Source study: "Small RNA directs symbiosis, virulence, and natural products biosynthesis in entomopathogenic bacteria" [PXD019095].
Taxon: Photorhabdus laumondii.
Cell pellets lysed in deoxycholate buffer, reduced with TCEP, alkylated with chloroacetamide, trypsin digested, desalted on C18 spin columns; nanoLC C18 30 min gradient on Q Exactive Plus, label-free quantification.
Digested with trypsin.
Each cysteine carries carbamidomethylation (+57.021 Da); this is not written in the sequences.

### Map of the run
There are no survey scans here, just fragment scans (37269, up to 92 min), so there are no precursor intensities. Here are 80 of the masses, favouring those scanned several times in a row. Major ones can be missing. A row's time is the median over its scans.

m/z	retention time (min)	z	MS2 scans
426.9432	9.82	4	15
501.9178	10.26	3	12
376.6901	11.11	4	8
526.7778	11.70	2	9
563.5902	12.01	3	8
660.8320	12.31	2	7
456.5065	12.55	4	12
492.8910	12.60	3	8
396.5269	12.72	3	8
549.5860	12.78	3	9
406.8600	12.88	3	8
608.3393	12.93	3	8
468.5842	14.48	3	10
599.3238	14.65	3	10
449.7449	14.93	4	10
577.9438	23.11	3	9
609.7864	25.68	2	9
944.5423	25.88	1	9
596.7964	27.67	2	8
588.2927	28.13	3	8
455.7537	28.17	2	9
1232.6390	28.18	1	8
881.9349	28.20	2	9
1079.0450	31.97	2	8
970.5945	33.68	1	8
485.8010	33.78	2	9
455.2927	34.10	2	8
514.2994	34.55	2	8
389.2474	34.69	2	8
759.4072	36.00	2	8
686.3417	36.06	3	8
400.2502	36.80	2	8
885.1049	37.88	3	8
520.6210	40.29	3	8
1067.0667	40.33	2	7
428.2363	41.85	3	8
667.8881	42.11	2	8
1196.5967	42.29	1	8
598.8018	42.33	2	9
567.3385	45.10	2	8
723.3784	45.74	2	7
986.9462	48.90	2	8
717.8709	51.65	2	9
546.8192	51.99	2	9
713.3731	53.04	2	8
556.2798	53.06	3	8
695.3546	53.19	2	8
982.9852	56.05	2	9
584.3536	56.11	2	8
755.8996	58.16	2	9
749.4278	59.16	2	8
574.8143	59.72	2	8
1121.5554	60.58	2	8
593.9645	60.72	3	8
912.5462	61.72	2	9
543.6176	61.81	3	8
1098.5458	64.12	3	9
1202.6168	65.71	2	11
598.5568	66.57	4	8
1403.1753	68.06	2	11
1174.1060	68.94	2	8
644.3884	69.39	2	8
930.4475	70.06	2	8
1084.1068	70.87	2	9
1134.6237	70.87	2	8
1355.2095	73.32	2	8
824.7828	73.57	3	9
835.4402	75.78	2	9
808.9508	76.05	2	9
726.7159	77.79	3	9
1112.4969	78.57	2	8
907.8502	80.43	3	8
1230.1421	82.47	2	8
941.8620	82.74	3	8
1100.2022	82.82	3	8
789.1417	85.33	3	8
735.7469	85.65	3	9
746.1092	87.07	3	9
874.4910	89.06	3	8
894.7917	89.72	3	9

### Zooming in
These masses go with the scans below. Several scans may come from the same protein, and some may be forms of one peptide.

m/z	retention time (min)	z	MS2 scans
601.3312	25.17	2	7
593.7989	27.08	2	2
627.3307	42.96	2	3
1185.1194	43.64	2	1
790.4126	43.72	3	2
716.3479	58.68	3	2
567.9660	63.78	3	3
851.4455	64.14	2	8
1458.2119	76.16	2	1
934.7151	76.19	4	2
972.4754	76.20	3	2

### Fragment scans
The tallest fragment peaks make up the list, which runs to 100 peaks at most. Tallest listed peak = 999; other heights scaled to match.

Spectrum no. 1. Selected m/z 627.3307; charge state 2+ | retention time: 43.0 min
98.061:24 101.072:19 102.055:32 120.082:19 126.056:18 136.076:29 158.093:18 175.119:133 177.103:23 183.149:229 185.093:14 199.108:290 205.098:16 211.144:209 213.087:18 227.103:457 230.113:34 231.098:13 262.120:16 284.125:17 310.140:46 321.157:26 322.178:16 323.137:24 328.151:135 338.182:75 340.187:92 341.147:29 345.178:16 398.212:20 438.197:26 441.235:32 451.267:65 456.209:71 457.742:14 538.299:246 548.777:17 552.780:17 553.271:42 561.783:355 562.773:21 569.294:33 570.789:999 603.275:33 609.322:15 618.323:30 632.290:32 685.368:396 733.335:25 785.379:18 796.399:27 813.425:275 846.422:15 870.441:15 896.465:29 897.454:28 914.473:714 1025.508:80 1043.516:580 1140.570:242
Sequence: LPETQFSLYR, probability 99%
Protein: Transcriptional regulator LrhA (lrhA, A0A6L9JNX2)
Peak assignments:
mz,ion
101.072,Q immonium
102.055,E immonium
120.082,F immonium
136.076,Y immonium
158.093,y1-NH3
175.119,y1
183.149,a2
199.108,int(PE-CO)
211.144,b2
213.087,int(ET-H2O)
227.103,int(PE)
230.113,int(TQ)
231.098,int(ET)
310.140,int(PET-H2O)
321.157,y2-NH3
322.178,b3-H2O
328.151,int(PET)
338.182,y2
340.187,b3
398.212,y6-H2O²⁺
441.235,b4
451.267,y3
456.209,int(PETQ)
457.742,y7²⁺
538.299,y4
561.783,y9-H2O²⁺
569.294,b5
570.789,y9²⁺
603.275,int(PETQF)
618.323,parent-H2O²⁺
685.368,y5
785.379,b7-H2O
796.399,y6-NH3
813.425,y6
896.465,y7-H2O
897.454,y7-NH3
914.473,y7
1025.508,y8-H2O
1043.516,y8
1140.570,y9
Apparently also in the isolation window: GFGFITPEDGSK (2+), giving b2 205.098, b3 262.120, y6 632.290, y7 733.335, y8 846.422

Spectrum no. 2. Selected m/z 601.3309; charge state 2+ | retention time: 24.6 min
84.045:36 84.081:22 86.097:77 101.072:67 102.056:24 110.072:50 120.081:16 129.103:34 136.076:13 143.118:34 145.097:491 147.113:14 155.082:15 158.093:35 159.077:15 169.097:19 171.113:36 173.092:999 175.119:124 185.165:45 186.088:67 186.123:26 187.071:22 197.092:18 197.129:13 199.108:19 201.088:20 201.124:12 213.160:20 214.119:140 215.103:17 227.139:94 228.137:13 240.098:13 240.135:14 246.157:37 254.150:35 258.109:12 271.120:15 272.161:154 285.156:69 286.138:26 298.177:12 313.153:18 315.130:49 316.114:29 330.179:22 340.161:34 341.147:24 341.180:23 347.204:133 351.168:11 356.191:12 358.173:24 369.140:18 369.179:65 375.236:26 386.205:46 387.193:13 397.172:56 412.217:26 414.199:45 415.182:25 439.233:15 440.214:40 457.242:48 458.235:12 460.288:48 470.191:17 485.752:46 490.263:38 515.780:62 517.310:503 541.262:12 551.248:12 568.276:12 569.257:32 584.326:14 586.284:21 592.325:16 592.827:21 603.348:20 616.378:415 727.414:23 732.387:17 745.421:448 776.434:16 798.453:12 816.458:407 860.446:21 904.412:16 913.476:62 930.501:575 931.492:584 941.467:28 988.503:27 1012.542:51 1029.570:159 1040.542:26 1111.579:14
Sequence: TAVNAEVGITAR, probability 99%
Protein: Transcriptional regulator LrhA (lrhA, A0A6L9JNX2)
Peak assignments:
mz,ion
84.045,E-H2O immonium
86.097,L/I immonium
102.056,E immonium
143.118,int(AV-CO)
145.097,a2
155.082,b2-H2O
158.093,y1-NH3
171.113,int(AV)
173.092,b2
175.119,y1
186.088,int(NA)
186.123,int(VN-CO)
201.088,int(AE)
214.119,int(VN)
246.157,y2
254.150,b3-H2O
272.161,b3
285.156,int(AVN)
286.138,int(EVG)
315.130,int(NAE)
330.179,y3-NH3
347.204,y3
356.191,int(AVNA)
369.179,b4-NH3
386.205,b4
414.199,int(VNAE)
439.233,b5-H2O
440.214,b5-NH3
457.242,b5
460.288,y4
517.310,y5
568.276,b6-H2O
569.257,b6-NH3
586.284,b6
592.325,parent-H2O²⁺
592.827,parent-H2O²⁺ iso1
616.378,y6
727.414,y7-H2O
745.421,y7
798.453,y8-H2O
816.458,y8
913.476,y9-NH3
930.501,y9
931.492,y9 iso1
1012.542,y10-NH3
1029.570,y10

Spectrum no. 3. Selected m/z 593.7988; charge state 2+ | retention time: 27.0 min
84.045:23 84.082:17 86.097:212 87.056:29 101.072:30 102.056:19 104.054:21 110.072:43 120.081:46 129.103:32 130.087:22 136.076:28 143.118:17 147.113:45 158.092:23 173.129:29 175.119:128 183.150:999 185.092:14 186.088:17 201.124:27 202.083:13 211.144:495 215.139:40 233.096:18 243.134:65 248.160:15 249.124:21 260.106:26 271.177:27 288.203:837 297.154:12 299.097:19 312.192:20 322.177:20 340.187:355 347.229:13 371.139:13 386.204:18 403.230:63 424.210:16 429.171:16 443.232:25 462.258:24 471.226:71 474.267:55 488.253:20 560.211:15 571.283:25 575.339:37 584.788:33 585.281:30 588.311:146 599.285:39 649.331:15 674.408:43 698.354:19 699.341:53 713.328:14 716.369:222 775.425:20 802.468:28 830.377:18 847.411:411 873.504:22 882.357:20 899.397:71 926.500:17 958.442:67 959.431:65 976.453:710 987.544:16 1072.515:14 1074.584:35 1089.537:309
Sequence: PLEMQNADLR, probability 99%
Protein: Transcriptional regulator LrhA (lrhA, A0A6L9JNX2)
Peak assignments:
mz,ion
84.045,E-H2O immonium
86.097,L/I immonium
87.056,N immonium
101.072,Q immonium
102.056,E immonium
104.054,M immonium
158.092,y1-NH3
175.119,y1
183.150,a2
186.088,int(NA)
211.144,b2
215.139,int(LE-CO)
243.134,int(LE)
260.106,int(MQ)
271.177,y2-NH3
288.203,y2
312.192,a3
322.177,b3-H2O
340.187,b3
386.204,y3-NH3
403.230,y3
424.210,y7²⁺
429.171,int(QNAD)
443.232,a4
471.226,b4
474.267,y4
571.283,y5-NH3
584.788,parent-H2O²⁺
585.281,parent-NH3²⁺
588.311,y5
599.285,b5
698.354,y6-H2O
699.341,y6-NH3
713.328,b6
716.369,y6
830.377,y7-NH3
847.411,y7
899.397,b8
958.442,y8-H2O
959.431,y8-NH3
976.453,y8
1072.515,y9-NH3
1089.537,y9

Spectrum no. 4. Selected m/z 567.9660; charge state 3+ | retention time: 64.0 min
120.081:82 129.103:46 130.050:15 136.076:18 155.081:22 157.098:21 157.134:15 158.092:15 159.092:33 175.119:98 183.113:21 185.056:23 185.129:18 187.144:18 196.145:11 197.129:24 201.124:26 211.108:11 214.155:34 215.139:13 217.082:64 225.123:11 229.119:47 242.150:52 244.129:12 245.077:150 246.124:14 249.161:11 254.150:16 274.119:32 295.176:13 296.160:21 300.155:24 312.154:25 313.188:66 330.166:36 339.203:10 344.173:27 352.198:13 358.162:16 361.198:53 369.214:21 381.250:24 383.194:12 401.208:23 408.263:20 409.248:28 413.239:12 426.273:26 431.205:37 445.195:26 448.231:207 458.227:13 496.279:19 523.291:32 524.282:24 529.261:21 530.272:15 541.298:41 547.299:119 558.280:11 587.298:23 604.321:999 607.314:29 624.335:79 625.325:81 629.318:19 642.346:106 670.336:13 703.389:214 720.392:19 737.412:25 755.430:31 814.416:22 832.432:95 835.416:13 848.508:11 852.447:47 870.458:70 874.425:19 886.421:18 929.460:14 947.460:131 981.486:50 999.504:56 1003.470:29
Sequence: QLALDTLDEVGVSWR, probability 99%
Protein: Transcriptional regulator LrhA (lrhA, A0A6L9JNX2)
Peak assignments:
mz,ion
129.103,int(VG-CO)
157.098,int(VG)
157.134,int(LA-CO)
158.092,y1-NH3
159.092,W immonium
175.119,y1
185.129,int(LA)
187.144,int(TL-CO)
197.129,int(TL-H2O)
201.124,int(LD-CO)
214.155,a2
215.139,int(TL)
217.082,int(DT)
225.123,b2-NH3
229.119,int(LD)
242.150,b2
244.129,int(GVS)
245.077,int(DE)
246.124,int(SW-CO)
274.119,int(SW)
295.176,b3-H2O
296.160,b3-NH3
300.155,int(ALD)
312.154,int(LDT-H2O)
313.188,b3
330.166,int(LDT)
344.173,y2-NH3
352.198,y6²⁺
358.162,int(LDE)
361.198,y2
401.208,int(ALDT)
408.263,b4-H2O
409.248,b4-NH3
413.239,int(LALD)
426.273,b4
431.205,y3-NH3
445.195,int(DTLD)
448.231,y3
523.291,b5-H2O
530.272,y4-NH3
541.298,b5
547.299,y4
587.298,y5-NH3
604.321,y5
624.335,b6-H2O
625.325,b6-NH3
642.346,b6
703.389,y6
755.430,b7
814.416,y7-H2O
832.432,y7
852.447,b8-H2O
870.458,b8
947.460,y8
981.486,b9-H2O
999.504,b9

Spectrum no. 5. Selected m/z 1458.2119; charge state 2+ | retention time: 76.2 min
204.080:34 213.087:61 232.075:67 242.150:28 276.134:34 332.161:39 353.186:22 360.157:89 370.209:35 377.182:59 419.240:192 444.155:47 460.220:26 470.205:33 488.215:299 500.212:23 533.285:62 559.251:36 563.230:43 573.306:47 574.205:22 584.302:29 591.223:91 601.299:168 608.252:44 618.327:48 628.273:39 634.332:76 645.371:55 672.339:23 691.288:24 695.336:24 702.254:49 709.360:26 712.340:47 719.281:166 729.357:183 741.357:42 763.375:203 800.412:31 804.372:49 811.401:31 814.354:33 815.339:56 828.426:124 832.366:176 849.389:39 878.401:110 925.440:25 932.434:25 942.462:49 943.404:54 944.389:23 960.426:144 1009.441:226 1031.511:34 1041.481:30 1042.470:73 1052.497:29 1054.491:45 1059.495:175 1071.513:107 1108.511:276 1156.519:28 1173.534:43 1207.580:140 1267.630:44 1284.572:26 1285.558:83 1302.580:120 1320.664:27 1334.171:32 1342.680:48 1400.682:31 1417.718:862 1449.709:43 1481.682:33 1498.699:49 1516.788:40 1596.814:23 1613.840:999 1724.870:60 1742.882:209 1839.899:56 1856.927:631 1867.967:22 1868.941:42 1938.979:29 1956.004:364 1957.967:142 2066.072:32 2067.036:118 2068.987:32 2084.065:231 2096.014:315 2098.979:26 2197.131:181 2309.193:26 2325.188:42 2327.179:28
Sequence: CAPDFQLQVNEPVPLVVMDETNPFR, probability 99%
Protein: Transcriptional regulator LrhA (lrhA, A0A6L9JNX2)
Peak assignments:
mz,ion
204.080,a2
213.087,int(PD)
232.075,b2
242.150,int(QL)
276.134,int(FQ)
360.157,int(PDF)
370.209,int(QLQ)
419.240,y3
444.155,b4
460.220,int(TNPF)
488.215,int(PDFQ)
533.285,y4
563.230,a5
591.223,b5
601.299,int(PDFQL)
634.332,y5
691.288,a6
702.254,b6-NH3
709.360,y12²⁺
719.281,b6
729.357,int(PDFQLQ)
763.375,y6
804.372,a7
814.354,b7-H2O
815.339,b7-NH3
832.366,b7
878.401,y7
932.434,a8
943.404,b8-NH3
960.426,b8
1009.441,y8
1031.511,a9
1041.481,b9-H2O
1042.470,b9-NH3
1059.495,b9
1108.511,y9
1156.519,b10-NH3
1173.534,b10
1207.580,y10
1284.572,b11-H2O
1285.558,b11-NH3
1302.580,b11
1320.664,y11
1334.171,y23-NH3²⁺
1342.680,y23²⁺
1400.682,y12-NH3
1417.718,y12
1449.709,parent-NH3²⁺
1481.682,b13-NH3
1498.699,b13
1516.788,y13
1596.814,y14-NH3
1613.840,y14
1724.870,y15-H2O
1742.882,y15
1839.899,y16-NH3
1856.927,y16
1938.979,y17-NH3
1956.004,y17
2067.036,y18-NH3
2084.065,y18
2197.131,y19
2325.188,y20

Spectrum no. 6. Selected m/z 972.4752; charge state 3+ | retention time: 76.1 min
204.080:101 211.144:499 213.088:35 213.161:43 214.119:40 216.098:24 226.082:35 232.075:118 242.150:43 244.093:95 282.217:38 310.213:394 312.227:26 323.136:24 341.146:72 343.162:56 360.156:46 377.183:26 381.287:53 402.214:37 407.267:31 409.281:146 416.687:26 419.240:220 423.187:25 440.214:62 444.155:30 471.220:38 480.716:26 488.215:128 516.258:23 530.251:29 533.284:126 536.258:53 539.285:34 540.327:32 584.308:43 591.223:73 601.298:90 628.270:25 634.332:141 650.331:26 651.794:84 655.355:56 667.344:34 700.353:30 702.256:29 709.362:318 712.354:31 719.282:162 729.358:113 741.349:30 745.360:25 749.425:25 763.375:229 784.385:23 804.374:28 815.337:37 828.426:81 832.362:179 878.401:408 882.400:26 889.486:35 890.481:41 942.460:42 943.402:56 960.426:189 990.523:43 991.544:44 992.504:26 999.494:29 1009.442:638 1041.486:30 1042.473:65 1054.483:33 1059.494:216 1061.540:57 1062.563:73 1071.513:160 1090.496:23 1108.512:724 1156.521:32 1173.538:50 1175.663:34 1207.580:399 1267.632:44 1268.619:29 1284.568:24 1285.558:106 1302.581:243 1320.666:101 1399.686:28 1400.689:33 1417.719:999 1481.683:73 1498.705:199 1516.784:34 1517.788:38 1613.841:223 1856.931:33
Same neutral mass as scan 5, at another charge and at about the same time. Recurring here: that scan's y9, y10, y11, y12, y12²⁺, y13, y14 and y16.
Sequence: CAPDFQLQVNEPVPLVVMDETNPFR, probability 99%
Protein: Transcriptional regulator LrhA (lrhA, A0A6L9JNX2)
Peak assignments:
mz,ion
204.080,a2
211.144,int(PL)
213.088,int(PD)
213.161,int(LV)
214.119,int(VN)
216.098,int(TN)
226.082,int(NE-H2O)
232.075,b2
242.150,int(QL)
244.093,int(NE)
310.213,int(VPL)
312.227,int(LVV)
323.136,int(NEP-H2O)
341.146,int(NEP)
343.162,int(VNE)
360.156,int(PDF)
402.214,y3-NH3
407.267,int(PVPL)
409.281,int(VPLV)
419.240,y3
440.214,int(VNEP)
444.155,b4
471.220,int(QVNE)
488.215,int(PDFQ)
516.258,y4-NH3
533.284,y4
540.327,int(PLVVM)
591.223,b5
601.298,int(PDFQL)
634.332,y5
655.355,int(PLVVMD)
700.353,y12-H2O²⁺
702.256,b6-NH3
709.362,y12²⁺
719.282,b6
729.358,int(PDFQLQ)
745.360,y6-H2O
763.375,y6
804.374,a7
815.337,b7-NH3
832.362,b7
878.401,y7
943.402,b8-NH3
960.426,b8
1009.442,y8
1041.486,b9-H2O
1042.473,b9-NH3
1059.494,b9
1090.496,y9-H2O
1108.512,y9
1156.521,b10-NH3
1173.538,b10
1207.580,y10
1284.568,b11-H2O
1285.558,b11-NH3
1302.581,b11
1320.666,y11
1400.689,y12-NH3
1417.719,y12
1481.683,b13-NH3
1498.705,b13
1516.784,y13
1517.788,y13 iso1
1613.841,y14
1856.931,y16

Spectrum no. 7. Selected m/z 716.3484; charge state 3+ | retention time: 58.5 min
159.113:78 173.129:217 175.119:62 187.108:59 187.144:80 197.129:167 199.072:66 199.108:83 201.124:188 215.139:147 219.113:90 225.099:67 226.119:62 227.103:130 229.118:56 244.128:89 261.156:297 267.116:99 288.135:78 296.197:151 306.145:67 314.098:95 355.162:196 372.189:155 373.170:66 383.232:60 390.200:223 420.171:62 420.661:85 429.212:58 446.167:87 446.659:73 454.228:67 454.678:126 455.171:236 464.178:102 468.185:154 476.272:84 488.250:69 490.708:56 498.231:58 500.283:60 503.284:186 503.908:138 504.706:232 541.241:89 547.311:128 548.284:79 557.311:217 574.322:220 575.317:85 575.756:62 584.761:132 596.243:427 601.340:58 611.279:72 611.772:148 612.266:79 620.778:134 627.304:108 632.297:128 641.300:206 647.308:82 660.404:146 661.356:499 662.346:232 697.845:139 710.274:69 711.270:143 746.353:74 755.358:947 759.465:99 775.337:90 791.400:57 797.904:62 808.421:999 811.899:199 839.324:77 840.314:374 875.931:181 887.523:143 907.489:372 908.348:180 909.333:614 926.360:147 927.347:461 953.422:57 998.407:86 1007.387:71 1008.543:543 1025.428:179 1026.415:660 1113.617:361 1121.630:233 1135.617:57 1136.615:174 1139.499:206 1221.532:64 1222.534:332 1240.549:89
Sequence: HSNEQN[Deamidated]ESVLTVFSAIENK, probability 95%
Protein: Transcriptional regulator LrhA (lrhA, A0A6L9JNX2)
Peak assignments:
mz,ion
159.113,int(SV-CO)
173.129,int(TV-CO)
187.108,int(SV)
187.144,int(LT-CO)
197.129,int(LT-H2O)
201.124,int(TV)
215.139,int(LT)
225.099,b2
244.128,y2-NH3
261.156,y2
288.135,int(FSA-H2O)
306.145,int(FSA)
372.189,y3-H2O
373.170,y3-NH3
390.200,y3
420.661,b7²⁺
455.171,b8-H2O²⁺
464.178,b8²⁺
468.185,b4
503.284,y4
504.706,b9-H2O²⁺
574.322,y5
575.317,y5 iso1
596.243,b5
611.772,b11-H2O²⁺
612.266,b11-NH3²⁺
620.778,b11²⁺
661.356,y6
711.270,b6
791.400,y7-NH3
808.421,y7
840.314,b7
907.489,y8
909.333,b8-H2O
927.347,b8
998.407,a9
1008.543,y9
1026.415,b9
1121.630,y10
1139.499,b10
1222.534,b11-H2O
1240.549,b11

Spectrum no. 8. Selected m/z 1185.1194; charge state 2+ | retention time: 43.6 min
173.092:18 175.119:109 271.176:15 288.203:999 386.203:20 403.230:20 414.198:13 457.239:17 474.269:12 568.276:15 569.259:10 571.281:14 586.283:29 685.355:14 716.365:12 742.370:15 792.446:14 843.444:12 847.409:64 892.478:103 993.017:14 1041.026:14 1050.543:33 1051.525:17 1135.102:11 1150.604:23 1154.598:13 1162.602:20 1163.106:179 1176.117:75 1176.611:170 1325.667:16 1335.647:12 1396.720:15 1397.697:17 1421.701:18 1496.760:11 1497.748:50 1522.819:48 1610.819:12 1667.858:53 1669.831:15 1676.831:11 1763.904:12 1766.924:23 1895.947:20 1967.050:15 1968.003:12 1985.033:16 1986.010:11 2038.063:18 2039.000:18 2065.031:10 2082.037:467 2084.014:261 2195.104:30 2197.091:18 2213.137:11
Compared with scan 2, this peptide measures about 1167.58 Da heavier. Recurring here: that scan's b2, b4, b5, b6 and y1.
Sequence: TAVNAEVGITARPLEMQNADLR, probability 99%
Protein: Transcriptional regulator LrhA (lrhA, A0A6L9JNX2)
Peak assignments:
mz,ion
173.092,b2
175.119,y1
271.176,y2-NH3
288.203,y2
386.203,b4
403.230,y3
414.198,int(VNAE)
457.239,b5
474.269,y4
568.276,b6-H2O
569.259,b6-NH3
571.281,y5-NH3
586.283,b6
685.355,b7
716.365,y6
742.370,b8
847.409,y7
892.478,y16²⁺
1041.026,y19-NH3²⁺
1176.117,parent-H2O²⁺
1176.611,parent-NH3²⁺
1325.667,y11-NH3
1496.760,y13-H2O
1497.748,y13-NH3
1522.819,b15
1610.819,y14-NH3
1667.858,y15-NH3
1763.904,b17-H2O
1766.924,y16-NH3
1895.947,b18
2082.037,b20
2195.104,b21

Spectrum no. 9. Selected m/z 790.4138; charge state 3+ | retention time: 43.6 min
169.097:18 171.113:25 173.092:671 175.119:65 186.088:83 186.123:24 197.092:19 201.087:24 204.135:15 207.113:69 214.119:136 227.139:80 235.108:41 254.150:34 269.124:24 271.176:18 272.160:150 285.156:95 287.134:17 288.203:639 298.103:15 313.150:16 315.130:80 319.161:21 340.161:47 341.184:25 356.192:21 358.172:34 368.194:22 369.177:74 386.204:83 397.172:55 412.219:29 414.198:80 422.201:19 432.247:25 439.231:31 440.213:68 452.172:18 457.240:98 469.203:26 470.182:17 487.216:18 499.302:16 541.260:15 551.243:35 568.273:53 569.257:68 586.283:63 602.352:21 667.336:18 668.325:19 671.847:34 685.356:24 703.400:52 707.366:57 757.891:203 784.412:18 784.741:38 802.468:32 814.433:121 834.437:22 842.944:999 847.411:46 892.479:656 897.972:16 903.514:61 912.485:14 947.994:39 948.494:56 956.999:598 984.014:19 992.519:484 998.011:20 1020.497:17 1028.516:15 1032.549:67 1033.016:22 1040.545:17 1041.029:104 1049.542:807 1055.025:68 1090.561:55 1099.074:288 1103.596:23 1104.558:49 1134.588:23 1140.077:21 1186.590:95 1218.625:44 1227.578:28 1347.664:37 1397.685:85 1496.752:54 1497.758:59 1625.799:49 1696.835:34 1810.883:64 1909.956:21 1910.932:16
Same neutral mass as scan 8, at another charge and at about the same time. The peaks in common include that scan's b4, b5, b6, b7, y1, y2, y7 and y16²⁺.
Sequence: TAVNAEVGITARPLEMQNADLR, probability 99%
Protein: Transcriptional regulator LrhA (lrhA, A0A6L9JNX2)
Peak assignments:
mz,ion
171.113,int(AV)
173.092,b2
175.119,y1
186.088,int(NA)
186.123,int(VN-CO)
201.087,int(AE)
214.119,int(VN)
254.150,b3-H2O
271.176,y2-NH3
272.160,b3
285.156,int(AVN)
288.203,y2
315.130,int(NAE)
356.192,int(AVNA)
368.194,b4-H2O
369.177,b4-NH3
386.204,b4
414.198,int(VNAE)
439.231,b5-H2O
440.213,b5-NH3
457.240,b5
568.273,b6-H2O
569.257,b6-NH3
586.283,b6
667.336,b7-H2O
668.325,b7-NH3
671.847,y11²⁺
685.356,b7
707.366,y12²⁺
757.891,y13²⁺
784.412,parent-H2O³⁺
784.741,parent-NH3³⁺
814.433,y14²⁺
834.437,y15-NH3²⁺
842.944,y15²⁺
847.411,y7
892.479,y16²⁺
947.994,y17-H2O²⁺
948.494,b18²⁺
956.999,y17²⁺
984.014,b19²⁺
992.519,y18²⁺
1041.029,y19-NH3²⁺
1049.542,y19²⁺
1090.561,y20-NH3²⁺
1099.074,y20²⁺
1134.588,y21²⁺
1186.590,y10
1496.752,y13-H2O
1497.758,y13-NH3

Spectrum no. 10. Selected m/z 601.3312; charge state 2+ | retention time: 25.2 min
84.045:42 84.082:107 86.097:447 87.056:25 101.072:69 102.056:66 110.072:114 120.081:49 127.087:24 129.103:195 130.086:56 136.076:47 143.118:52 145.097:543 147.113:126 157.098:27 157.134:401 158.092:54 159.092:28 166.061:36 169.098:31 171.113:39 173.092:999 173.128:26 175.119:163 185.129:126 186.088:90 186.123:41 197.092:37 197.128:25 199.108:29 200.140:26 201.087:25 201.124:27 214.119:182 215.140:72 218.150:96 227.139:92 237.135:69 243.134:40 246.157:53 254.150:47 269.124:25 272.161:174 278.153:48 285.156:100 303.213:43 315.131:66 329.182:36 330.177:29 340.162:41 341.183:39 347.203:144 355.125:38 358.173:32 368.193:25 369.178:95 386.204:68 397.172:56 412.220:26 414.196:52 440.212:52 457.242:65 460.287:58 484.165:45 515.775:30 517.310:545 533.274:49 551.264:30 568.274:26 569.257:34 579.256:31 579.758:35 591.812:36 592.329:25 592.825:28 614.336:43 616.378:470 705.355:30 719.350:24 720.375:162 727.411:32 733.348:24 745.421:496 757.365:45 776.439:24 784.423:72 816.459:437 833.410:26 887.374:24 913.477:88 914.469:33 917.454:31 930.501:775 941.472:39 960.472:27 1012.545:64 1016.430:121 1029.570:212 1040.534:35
Same precursor as scan 2. Shared peaks include that scan's y3, y4, y5, y6, y7, y8, y9 and y10.
Sequence: TAVNAEVGITAR, probability 99%
Protein: Transcriptional regulator LrhA (lrhA, A0A6L9JNX2)
Peak assignments:
mz,ion
84.045,E-H2O immonium
86.097,L/I immonium
87.056,N immonium
102.056,E immonium
129.103,int(VG-CO)
143.118,int(AV-CO)
145.097,a2
157.098,int(VG)
158.092,y1-NH3
171.113,int(AV)
173.092,b2
175.119,y1
186.088,int(NA)
186.123,int(VN-CO)
197.128,int(IT-H2O)
201.087,int(AE)
214.119,int(VN)
215.140,int(IT)
246.157,y2
254.150,b3-H2O
272.161,b3
285.156,int(AVN)
315.131,int(NAE)
330.177,y3-NH3
347.203,y3
368.193,b4-H2O
369.178,b4-NH3
386.204,b4
414.196,int(VNAE)
440.212,b5-NH3
457.242,b5
460.287,y4
517.310,y5
568.274,b6-H2O
569.257,b6-NH3
592.329,parent-H2O²⁺
592.825,parent-H2O²⁺ iso1
616.378,y6
727.411,y7-H2O
745.421,y7
816.459,y8
913.477,y9-NH3
914.469,y9-NH3 iso1
930.501,y9
1012.545,y10-NH3
1029.570,y10

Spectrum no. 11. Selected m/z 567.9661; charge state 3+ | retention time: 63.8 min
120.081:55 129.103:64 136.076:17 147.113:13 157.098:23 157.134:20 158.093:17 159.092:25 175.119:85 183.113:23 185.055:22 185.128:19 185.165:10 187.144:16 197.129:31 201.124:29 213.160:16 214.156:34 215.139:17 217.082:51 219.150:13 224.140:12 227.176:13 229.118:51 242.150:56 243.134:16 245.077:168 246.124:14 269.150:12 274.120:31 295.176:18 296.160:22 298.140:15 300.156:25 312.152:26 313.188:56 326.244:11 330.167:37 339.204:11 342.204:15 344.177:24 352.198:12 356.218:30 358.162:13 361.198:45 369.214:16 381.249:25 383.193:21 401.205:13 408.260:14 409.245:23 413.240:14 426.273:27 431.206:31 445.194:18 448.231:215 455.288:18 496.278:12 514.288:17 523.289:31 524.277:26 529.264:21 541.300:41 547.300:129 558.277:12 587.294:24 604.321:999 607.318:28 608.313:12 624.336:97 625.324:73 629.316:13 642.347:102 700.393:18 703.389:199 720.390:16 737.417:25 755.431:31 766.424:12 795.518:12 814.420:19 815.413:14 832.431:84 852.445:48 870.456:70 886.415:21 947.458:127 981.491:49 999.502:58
The same precursor as scan 4 and at about the same time. Recurring here: scan 4's y2, y3, y4, y5, y6, y6²⁺, y7 and y8.
Sequence: QLALDTLDEVGVSWR, probability 99%
Protein: Transcriptional regulator LrhA (lrhA, A0A6L9JNX2)
Peak assignments:
mz,ion
129.103,int(VG-CO)
157.098,int(VG)
157.134,int(LA-CO)
158.093,y1-NH3
159.092,W immonium
175.119,y1
185.128,int(LA)
187.144,int(TL-CO)
197.129,int(TL-H2O)
201.124,int(LD-CO)
214.156,a2
215.139,int(TL)
217.082,int(DT)
224.140,b2-H2O
229.118,int(LD)
242.150,b2
245.077,int(DE)
246.124,int(SW-CO)
274.120,int(SW)
295.176,b3-H2O
296.160,b3-NH3
300.156,int(ALD)
312.152,int(LDT-H2O)
313.188,b3
330.167,int(LDT)
352.198,y6²⁺
358.162,int(LDE)
361.198,y2
401.205,int(ALDT)
408.260,b4-H2O
409.245,b4-NH3
413.240,int(LALD)
426.273,b4
431.206,y3-NH3
445.194,int(DTLD)
448.231,y3
523.289,b5-H2O
524.277,b5-NH3
541.300,b5
547.300,y4
587.294,y5-NH3
604.321,y5
624.336,b6-H2O
625.324,b6-NH3
642.347,b6
703.389,y6
737.417,b7-H2O
755.431,b7
814.420,y7-H2O
815.413,y7-NH3
832.431,y7
852.445,b8-H2O
870.456,b8
947.458,y8
981.491,b9-H2O
999.502,b9

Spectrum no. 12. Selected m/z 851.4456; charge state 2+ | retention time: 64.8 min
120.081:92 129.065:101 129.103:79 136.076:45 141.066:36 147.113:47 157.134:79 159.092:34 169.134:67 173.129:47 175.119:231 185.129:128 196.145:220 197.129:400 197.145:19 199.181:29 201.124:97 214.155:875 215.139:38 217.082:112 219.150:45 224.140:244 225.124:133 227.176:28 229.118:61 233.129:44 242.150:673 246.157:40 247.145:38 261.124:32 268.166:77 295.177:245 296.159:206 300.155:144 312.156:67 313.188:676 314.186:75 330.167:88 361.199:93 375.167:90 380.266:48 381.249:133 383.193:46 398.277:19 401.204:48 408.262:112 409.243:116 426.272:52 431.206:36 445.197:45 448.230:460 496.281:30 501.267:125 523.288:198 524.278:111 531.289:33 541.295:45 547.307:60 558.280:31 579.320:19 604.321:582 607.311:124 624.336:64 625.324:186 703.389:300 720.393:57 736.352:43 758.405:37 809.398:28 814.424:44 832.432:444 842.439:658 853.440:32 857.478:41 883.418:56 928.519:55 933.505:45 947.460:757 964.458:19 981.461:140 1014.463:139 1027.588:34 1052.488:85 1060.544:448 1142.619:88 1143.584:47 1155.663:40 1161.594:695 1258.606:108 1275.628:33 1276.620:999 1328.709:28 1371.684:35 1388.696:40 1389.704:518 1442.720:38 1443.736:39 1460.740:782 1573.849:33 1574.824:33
The same neutral mass as scan 11, at another charge. The peaks in common include that scan's b5, y1, y2, y3, y5, y6, y7 and y8.
Sequence: QLALDTLDEVGVSWR, probability 99%
Protein: Transcriptional regulator LrhA (lrhA, A0A6L9JNX2)
Peak assignments:
mz,ion
157.134,int(LA-CO)
159.092,W immonium
175.119,y1
185.129,int(LA)
197.129,int(TL-H2O)
201.124,int(LD-CO)
214.155,a2
215.139,int(TL)
217.082,int(DT)
224.140,b2-H2O
225.124,b2-NH3
229.118,int(LD)
242.150,b2
295.177,b3-H2O
296.159,b3-NH3
300.155,int(ALD)
312.156,int(LDT-H2O)
313.188,b3
314.186,b3 iso1
330.167,int(LDT)
361.199,y2
398.277,a4
401.204,int(ALDT)
408.262,b4-H2O
409.243,b4-NH3
426.272,b4
431.206,y3-NH3
445.197,int(DTLD)
448.230,y3
523.288,b5-H2O
541.295,b5
604.321,y5
624.336,b6-H2O
625.324,b6-NH3
703.389,y6
814.424,y7-H2O
832.432,y7
842.439,parent-H2O²⁺
853.440,b8-NH3
947.460,y8
1060.544,y9
1143.584,y10-H2O
1161.594,y10
1258.606,y11-H2O
1276.620,y11
1371.684,y12-H2O
1389.704,y12
1442.720,y13-H2O
1443.736,y13-H2O iso1
1460.740,y13

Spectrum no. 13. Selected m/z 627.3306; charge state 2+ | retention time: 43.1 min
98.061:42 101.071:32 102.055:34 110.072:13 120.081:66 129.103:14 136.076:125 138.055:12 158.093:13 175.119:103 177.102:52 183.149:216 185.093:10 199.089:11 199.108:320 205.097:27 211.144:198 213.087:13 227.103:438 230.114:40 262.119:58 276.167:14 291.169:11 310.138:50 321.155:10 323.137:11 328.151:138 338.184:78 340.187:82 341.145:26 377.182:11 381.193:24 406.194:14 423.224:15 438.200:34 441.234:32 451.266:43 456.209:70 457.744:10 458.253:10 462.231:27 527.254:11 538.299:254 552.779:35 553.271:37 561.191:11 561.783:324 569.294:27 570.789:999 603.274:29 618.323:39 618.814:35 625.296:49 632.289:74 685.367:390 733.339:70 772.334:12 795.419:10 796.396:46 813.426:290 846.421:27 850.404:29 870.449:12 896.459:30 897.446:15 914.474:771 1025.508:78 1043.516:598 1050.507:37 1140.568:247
Same precursor as scan 1 and at about the same time. Shared peaks include scan 1's y4, y5, y6, y7, y7²⁺, y8, y9 and y9²⁺.
Sequence: LPETQFSLYR, probability 99%
Protein: Transcriptional regulator LrhA (lrhA, A0A6L9JNX2)
Peak assignments:
mz,ion
101.071,Q immonium
102.055,E immonium
120.081,F immonium
136.076,Y immonium
158.093,y1-NH3
175.119,y1
183.149,a2
199.108,int(PE-CO)
211.144,b2
227.103,int(PE)
230.114,int(TQ)
310.138,int(PET-H2O)
321.155,y2-NH3
328.151,int(PET)
338.184,y2
340.187,b3
377.182,int(TQF)
423.224,b4-H2O
441.234,b4
451.266,y3
456.209,int(PETQ)
457.744,y7²⁺
458.253,y7²⁺ iso1
538.299,y4
561.783,y9-H2O²⁺
569.294,b5
570.789,y9²⁺
603.274,int(PETQF)
618.323,parent-H2O²⁺
618.814,parent-NH3²⁺
685.367,y5
795.419,y6-H2O
796.396,y6-NH3
813.426,y6
896.459,y7-H2O
897.446,y7-NH3
914.474,y7
1025.508,y8-H2O
1043.516,y8
1140.568,y9
Apparently also in the isolation window: GFGFITPEDGSK (2+), giving b2 205.097, b3 262.119, y3 291.169, y4 406.194, y6 632.289, y7 733.339, y8 846.421, y10 1050.507

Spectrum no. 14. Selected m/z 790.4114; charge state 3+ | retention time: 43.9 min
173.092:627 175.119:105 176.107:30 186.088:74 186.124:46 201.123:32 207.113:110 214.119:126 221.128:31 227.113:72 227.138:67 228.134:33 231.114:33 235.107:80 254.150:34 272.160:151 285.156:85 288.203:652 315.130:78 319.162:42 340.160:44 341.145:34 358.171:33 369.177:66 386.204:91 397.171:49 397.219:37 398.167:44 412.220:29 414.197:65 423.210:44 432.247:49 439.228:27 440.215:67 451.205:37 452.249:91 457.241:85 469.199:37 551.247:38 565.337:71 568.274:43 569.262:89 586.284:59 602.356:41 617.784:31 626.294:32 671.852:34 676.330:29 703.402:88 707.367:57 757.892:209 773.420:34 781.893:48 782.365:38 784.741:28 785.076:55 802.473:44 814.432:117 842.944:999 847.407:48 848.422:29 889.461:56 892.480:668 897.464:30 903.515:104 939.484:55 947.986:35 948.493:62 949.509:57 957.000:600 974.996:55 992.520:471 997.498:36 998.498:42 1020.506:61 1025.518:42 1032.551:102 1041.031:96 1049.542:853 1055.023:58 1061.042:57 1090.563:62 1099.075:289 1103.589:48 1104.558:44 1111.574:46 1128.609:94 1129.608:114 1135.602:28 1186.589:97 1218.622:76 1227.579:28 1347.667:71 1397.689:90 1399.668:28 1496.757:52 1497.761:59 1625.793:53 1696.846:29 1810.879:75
Same precursor as scan 9 and at about the same time. Shared peaks include scan 9's y13²⁺, y14²⁺, y15²⁺, y16²⁺, y17²⁺, y18²⁺, y19²⁺ and y20²⁺.
Sequence: TAVNAEVGITARPLEMQNADLR, probability 99%
Protein: Transcriptional regulator LrhA (lrhA, A0A6L9JNX2)
Peak assignments:
mz,ion
173.092,b2
175.119,y1
186.088,int(NA)
186.124,int(VN-CO)
214.119,int(VN)
254.150,b3-H2O
272.160,b3
285.156,int(AVN)
288.203,y2
315.130,int(NAE)
369.177,b4-NH3
386.204,b4
414.197,int(VNAE)
439.228,b5-H2O
440.215,b5-NH3
457.241,b5
568.274,b6-H2O
569.262,b6-NH3
586.284,b6
671.852,y11²⁺
707.367,y12²⁺
757.892,y13²⁺
784.741,parent-NH3³⁺
785.076,parent-NH3³⁺ iso1
814.432,y14²⁺
842.944,y15²⁺
847.407,y7
848.422,y7 iso1
892.480,y16²⁺
939.484,b10-NH3
948.493,b18²⁺
957.000,y17²⁺
974.996,b19-H2O²⁺
992.520,y18²⁺
1041.031,y19-NH3²⁺
1049.542,y19²⁺
1090.563,y20-NH3²⁺
1099.075,y20²⁺
1186.589,y10
1496.757,y13-H2O
1497.761,y13-NH3

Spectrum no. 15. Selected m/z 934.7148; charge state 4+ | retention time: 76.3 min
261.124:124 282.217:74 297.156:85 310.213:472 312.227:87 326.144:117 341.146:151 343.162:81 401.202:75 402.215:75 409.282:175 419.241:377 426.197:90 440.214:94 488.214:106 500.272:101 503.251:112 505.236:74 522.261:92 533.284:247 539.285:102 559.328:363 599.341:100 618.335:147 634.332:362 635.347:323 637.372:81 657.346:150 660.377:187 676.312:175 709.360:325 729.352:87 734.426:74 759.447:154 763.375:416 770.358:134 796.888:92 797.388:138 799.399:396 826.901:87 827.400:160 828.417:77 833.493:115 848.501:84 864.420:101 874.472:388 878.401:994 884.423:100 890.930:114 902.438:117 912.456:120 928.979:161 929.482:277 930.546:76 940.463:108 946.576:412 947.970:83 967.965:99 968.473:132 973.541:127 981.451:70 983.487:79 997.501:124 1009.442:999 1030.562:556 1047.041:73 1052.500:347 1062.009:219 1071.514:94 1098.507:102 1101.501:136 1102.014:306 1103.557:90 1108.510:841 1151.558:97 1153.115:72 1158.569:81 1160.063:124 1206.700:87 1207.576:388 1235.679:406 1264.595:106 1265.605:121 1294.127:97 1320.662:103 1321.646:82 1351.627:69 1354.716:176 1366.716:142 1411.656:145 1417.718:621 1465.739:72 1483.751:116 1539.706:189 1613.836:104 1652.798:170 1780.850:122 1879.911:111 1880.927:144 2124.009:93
Relative to scan 5, the neutral mass is about 820.42 Da heavier. Shared peaks include scan 5's y7, y8, y9, y10, y11, y12, y12²⁺ and y14. Shifted by that mass: scan 5's b2 to 1052.500 (b9 here), b5 to 1411.656 (b12 here), b6 to 1539.706 (b13 here), b7 to 1652.798 (b14 here), b8 to 1780.850 (b15 here).
Sequence: STPVLWHCAPDFQLQVNEPVPLVVMDETNPFR, probability 98%
Protein: Transcriptional regulator LrhA (lrhA, A0A6L9JNX2)
Peak assignments:
mz,ion
310.213,int(PVL)
312.227,int(LVV)
341.146,int(NEP)
343.162,int(VNE)
402.215,y3-NH3
409.282,int(VPLV)
419.241,y3
440.214,int(VNEP)
488.214,int(PDFQ)
533.284,y4
634.332,y5
709.360,y12²⁺
729.352,int(PDFQLQ)
763.375,y6
770.358,b13²⁺
826.901,b14²⁺
827.400,b14²⁺ iso1
878.401,y7
890.930,b15²⁺
940.463,b16²⁺
1009.442,y8
1052.500,b9
1062.009,b18²⁺
1102.014,b19-NH3²⁺
1108.510,y9
1151.558,b20-NH3²⁺
1160.063,b20²⁺
1207.576,y10
1320.662,y11
1321.646,y11 iso1
1411.656,b12
1417.718,y12
1539.706,b13
1613.836,y14
1652.798,b14
1780.850,b15
1879.911,b16
1880.927,b16 iso1

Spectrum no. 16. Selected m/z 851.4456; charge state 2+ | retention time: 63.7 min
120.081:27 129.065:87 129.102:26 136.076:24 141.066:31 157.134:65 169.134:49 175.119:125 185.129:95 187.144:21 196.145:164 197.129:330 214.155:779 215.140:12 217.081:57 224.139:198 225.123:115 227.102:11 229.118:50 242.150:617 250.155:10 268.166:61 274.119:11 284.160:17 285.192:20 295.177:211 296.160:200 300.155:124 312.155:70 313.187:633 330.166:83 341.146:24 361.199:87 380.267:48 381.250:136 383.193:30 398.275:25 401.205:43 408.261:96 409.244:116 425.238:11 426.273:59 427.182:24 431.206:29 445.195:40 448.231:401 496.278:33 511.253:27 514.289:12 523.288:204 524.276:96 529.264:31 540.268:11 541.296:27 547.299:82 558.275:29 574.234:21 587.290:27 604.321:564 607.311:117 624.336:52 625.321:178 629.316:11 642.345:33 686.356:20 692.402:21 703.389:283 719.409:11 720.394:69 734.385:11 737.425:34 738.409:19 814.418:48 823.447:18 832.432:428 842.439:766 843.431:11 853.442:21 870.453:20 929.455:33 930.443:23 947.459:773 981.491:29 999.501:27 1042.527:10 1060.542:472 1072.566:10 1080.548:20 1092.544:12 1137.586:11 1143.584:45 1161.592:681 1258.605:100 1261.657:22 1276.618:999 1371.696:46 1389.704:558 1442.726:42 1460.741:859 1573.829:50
Same precursor as scan 12. Shared peaks include scan 12's y6, y7, y8, y9, y10, y11, y12 and y13.
Sequence: QLALDTLDEVGVSWR, probability 99%
Protein: Transcriptional regulator LrhA (lrhA, A0A6L9JNX2)
Peak assignments:
mz,ion
157.134,int(LA-CO)
175.119,y1
185.129,int(LA)
187.144,int(TL-CO)
197.129,int(TL-H2O)
214.155,a2
215.140,int(TL)
217.081,int(DT)
224.139,b2-H2O
225.123,b2-NH3
229.118,int(LD)
242.150,b2
274.119,int(SW)
285.192,a3
295.177,b3-H2O
296.160,b3-NH3
300.155,int(ALD)
312.155,int(LDT-H2O)
313.187,b3
330.166,int(LDT)
361.199,y2
398.275,a4
401.205,int(ALDT)
408.261,b4-H2O
409.244,b4-NH3
426.273,b4
431.206,y3-NH3
445.195,int(DTLD)
448.231,y3
523.288,b5-H2O
524.276,b5-NH3
541.296,b5
547.299,y4
587.290,y5-NH3
604.321,y5
624.336,b6-H2O
625.321,b6-NH3
642.345,b6
703.389,y6
737.425,b7-H2O
738.409,b7-NH3
814.418,y7-H2O
832.432,y7
842.439,parent-H2O²⁺
870.453,b8
929.455,y8-H2O
930.443,y8-H2O iso1
947.459,y8
981.491,b9-H2O
999.501,b9
1042.527,y9-H2O
1060.542,y9
1080.548,b10-H2O
1137.586,b11-H2O
1143.584,y10-H2O
1161.592,y10
1258.605,y11-H2O
1276.618,y11
1371.696,y12-H2O
1389.704,y12
1442.726,y13-H2O
1460.741,y13
1573.829,y14

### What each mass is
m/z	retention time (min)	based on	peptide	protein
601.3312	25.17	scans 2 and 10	TAVNAEVGITAR	lrhA
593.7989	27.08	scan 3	PLEMQNADLR	lrhA
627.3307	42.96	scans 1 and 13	LPETQFSLYR	lrhA
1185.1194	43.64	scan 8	TAVNAEVGITARPLEMQNADLR	lrhA
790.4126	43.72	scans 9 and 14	TAVNAEVGITARPLEMQNADLR	lrhA
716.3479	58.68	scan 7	HSNEQN[Deamidated]ESVLTVFSAIENK	lrhA
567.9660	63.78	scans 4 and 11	QLALDTLDEVGVSWR	lrhA
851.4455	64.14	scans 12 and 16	QLALDTLDEVGVSWR	lrhA
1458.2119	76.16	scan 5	CAPDFQLQVNEPVPLVVMDETNPFR	lrhA
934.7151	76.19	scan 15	STPVLWHCAPDFQLQVNEPVPLVVMDETNPFR	lrhA
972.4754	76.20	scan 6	CAPDFQLQVNEPVPLVVMDETNPFR	lrhA

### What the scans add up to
- Scans 1, 2, 3, 4, 5, 6, 7, 8, 9, 10, 11, 12, 13, 14, 15 and 16: 8 peptides of Transcriptional regulator LrhA (lrhA, A0A6L9JNX2). These scans cover residues 168-214, 227-248 and 259-287 of its 309 residues.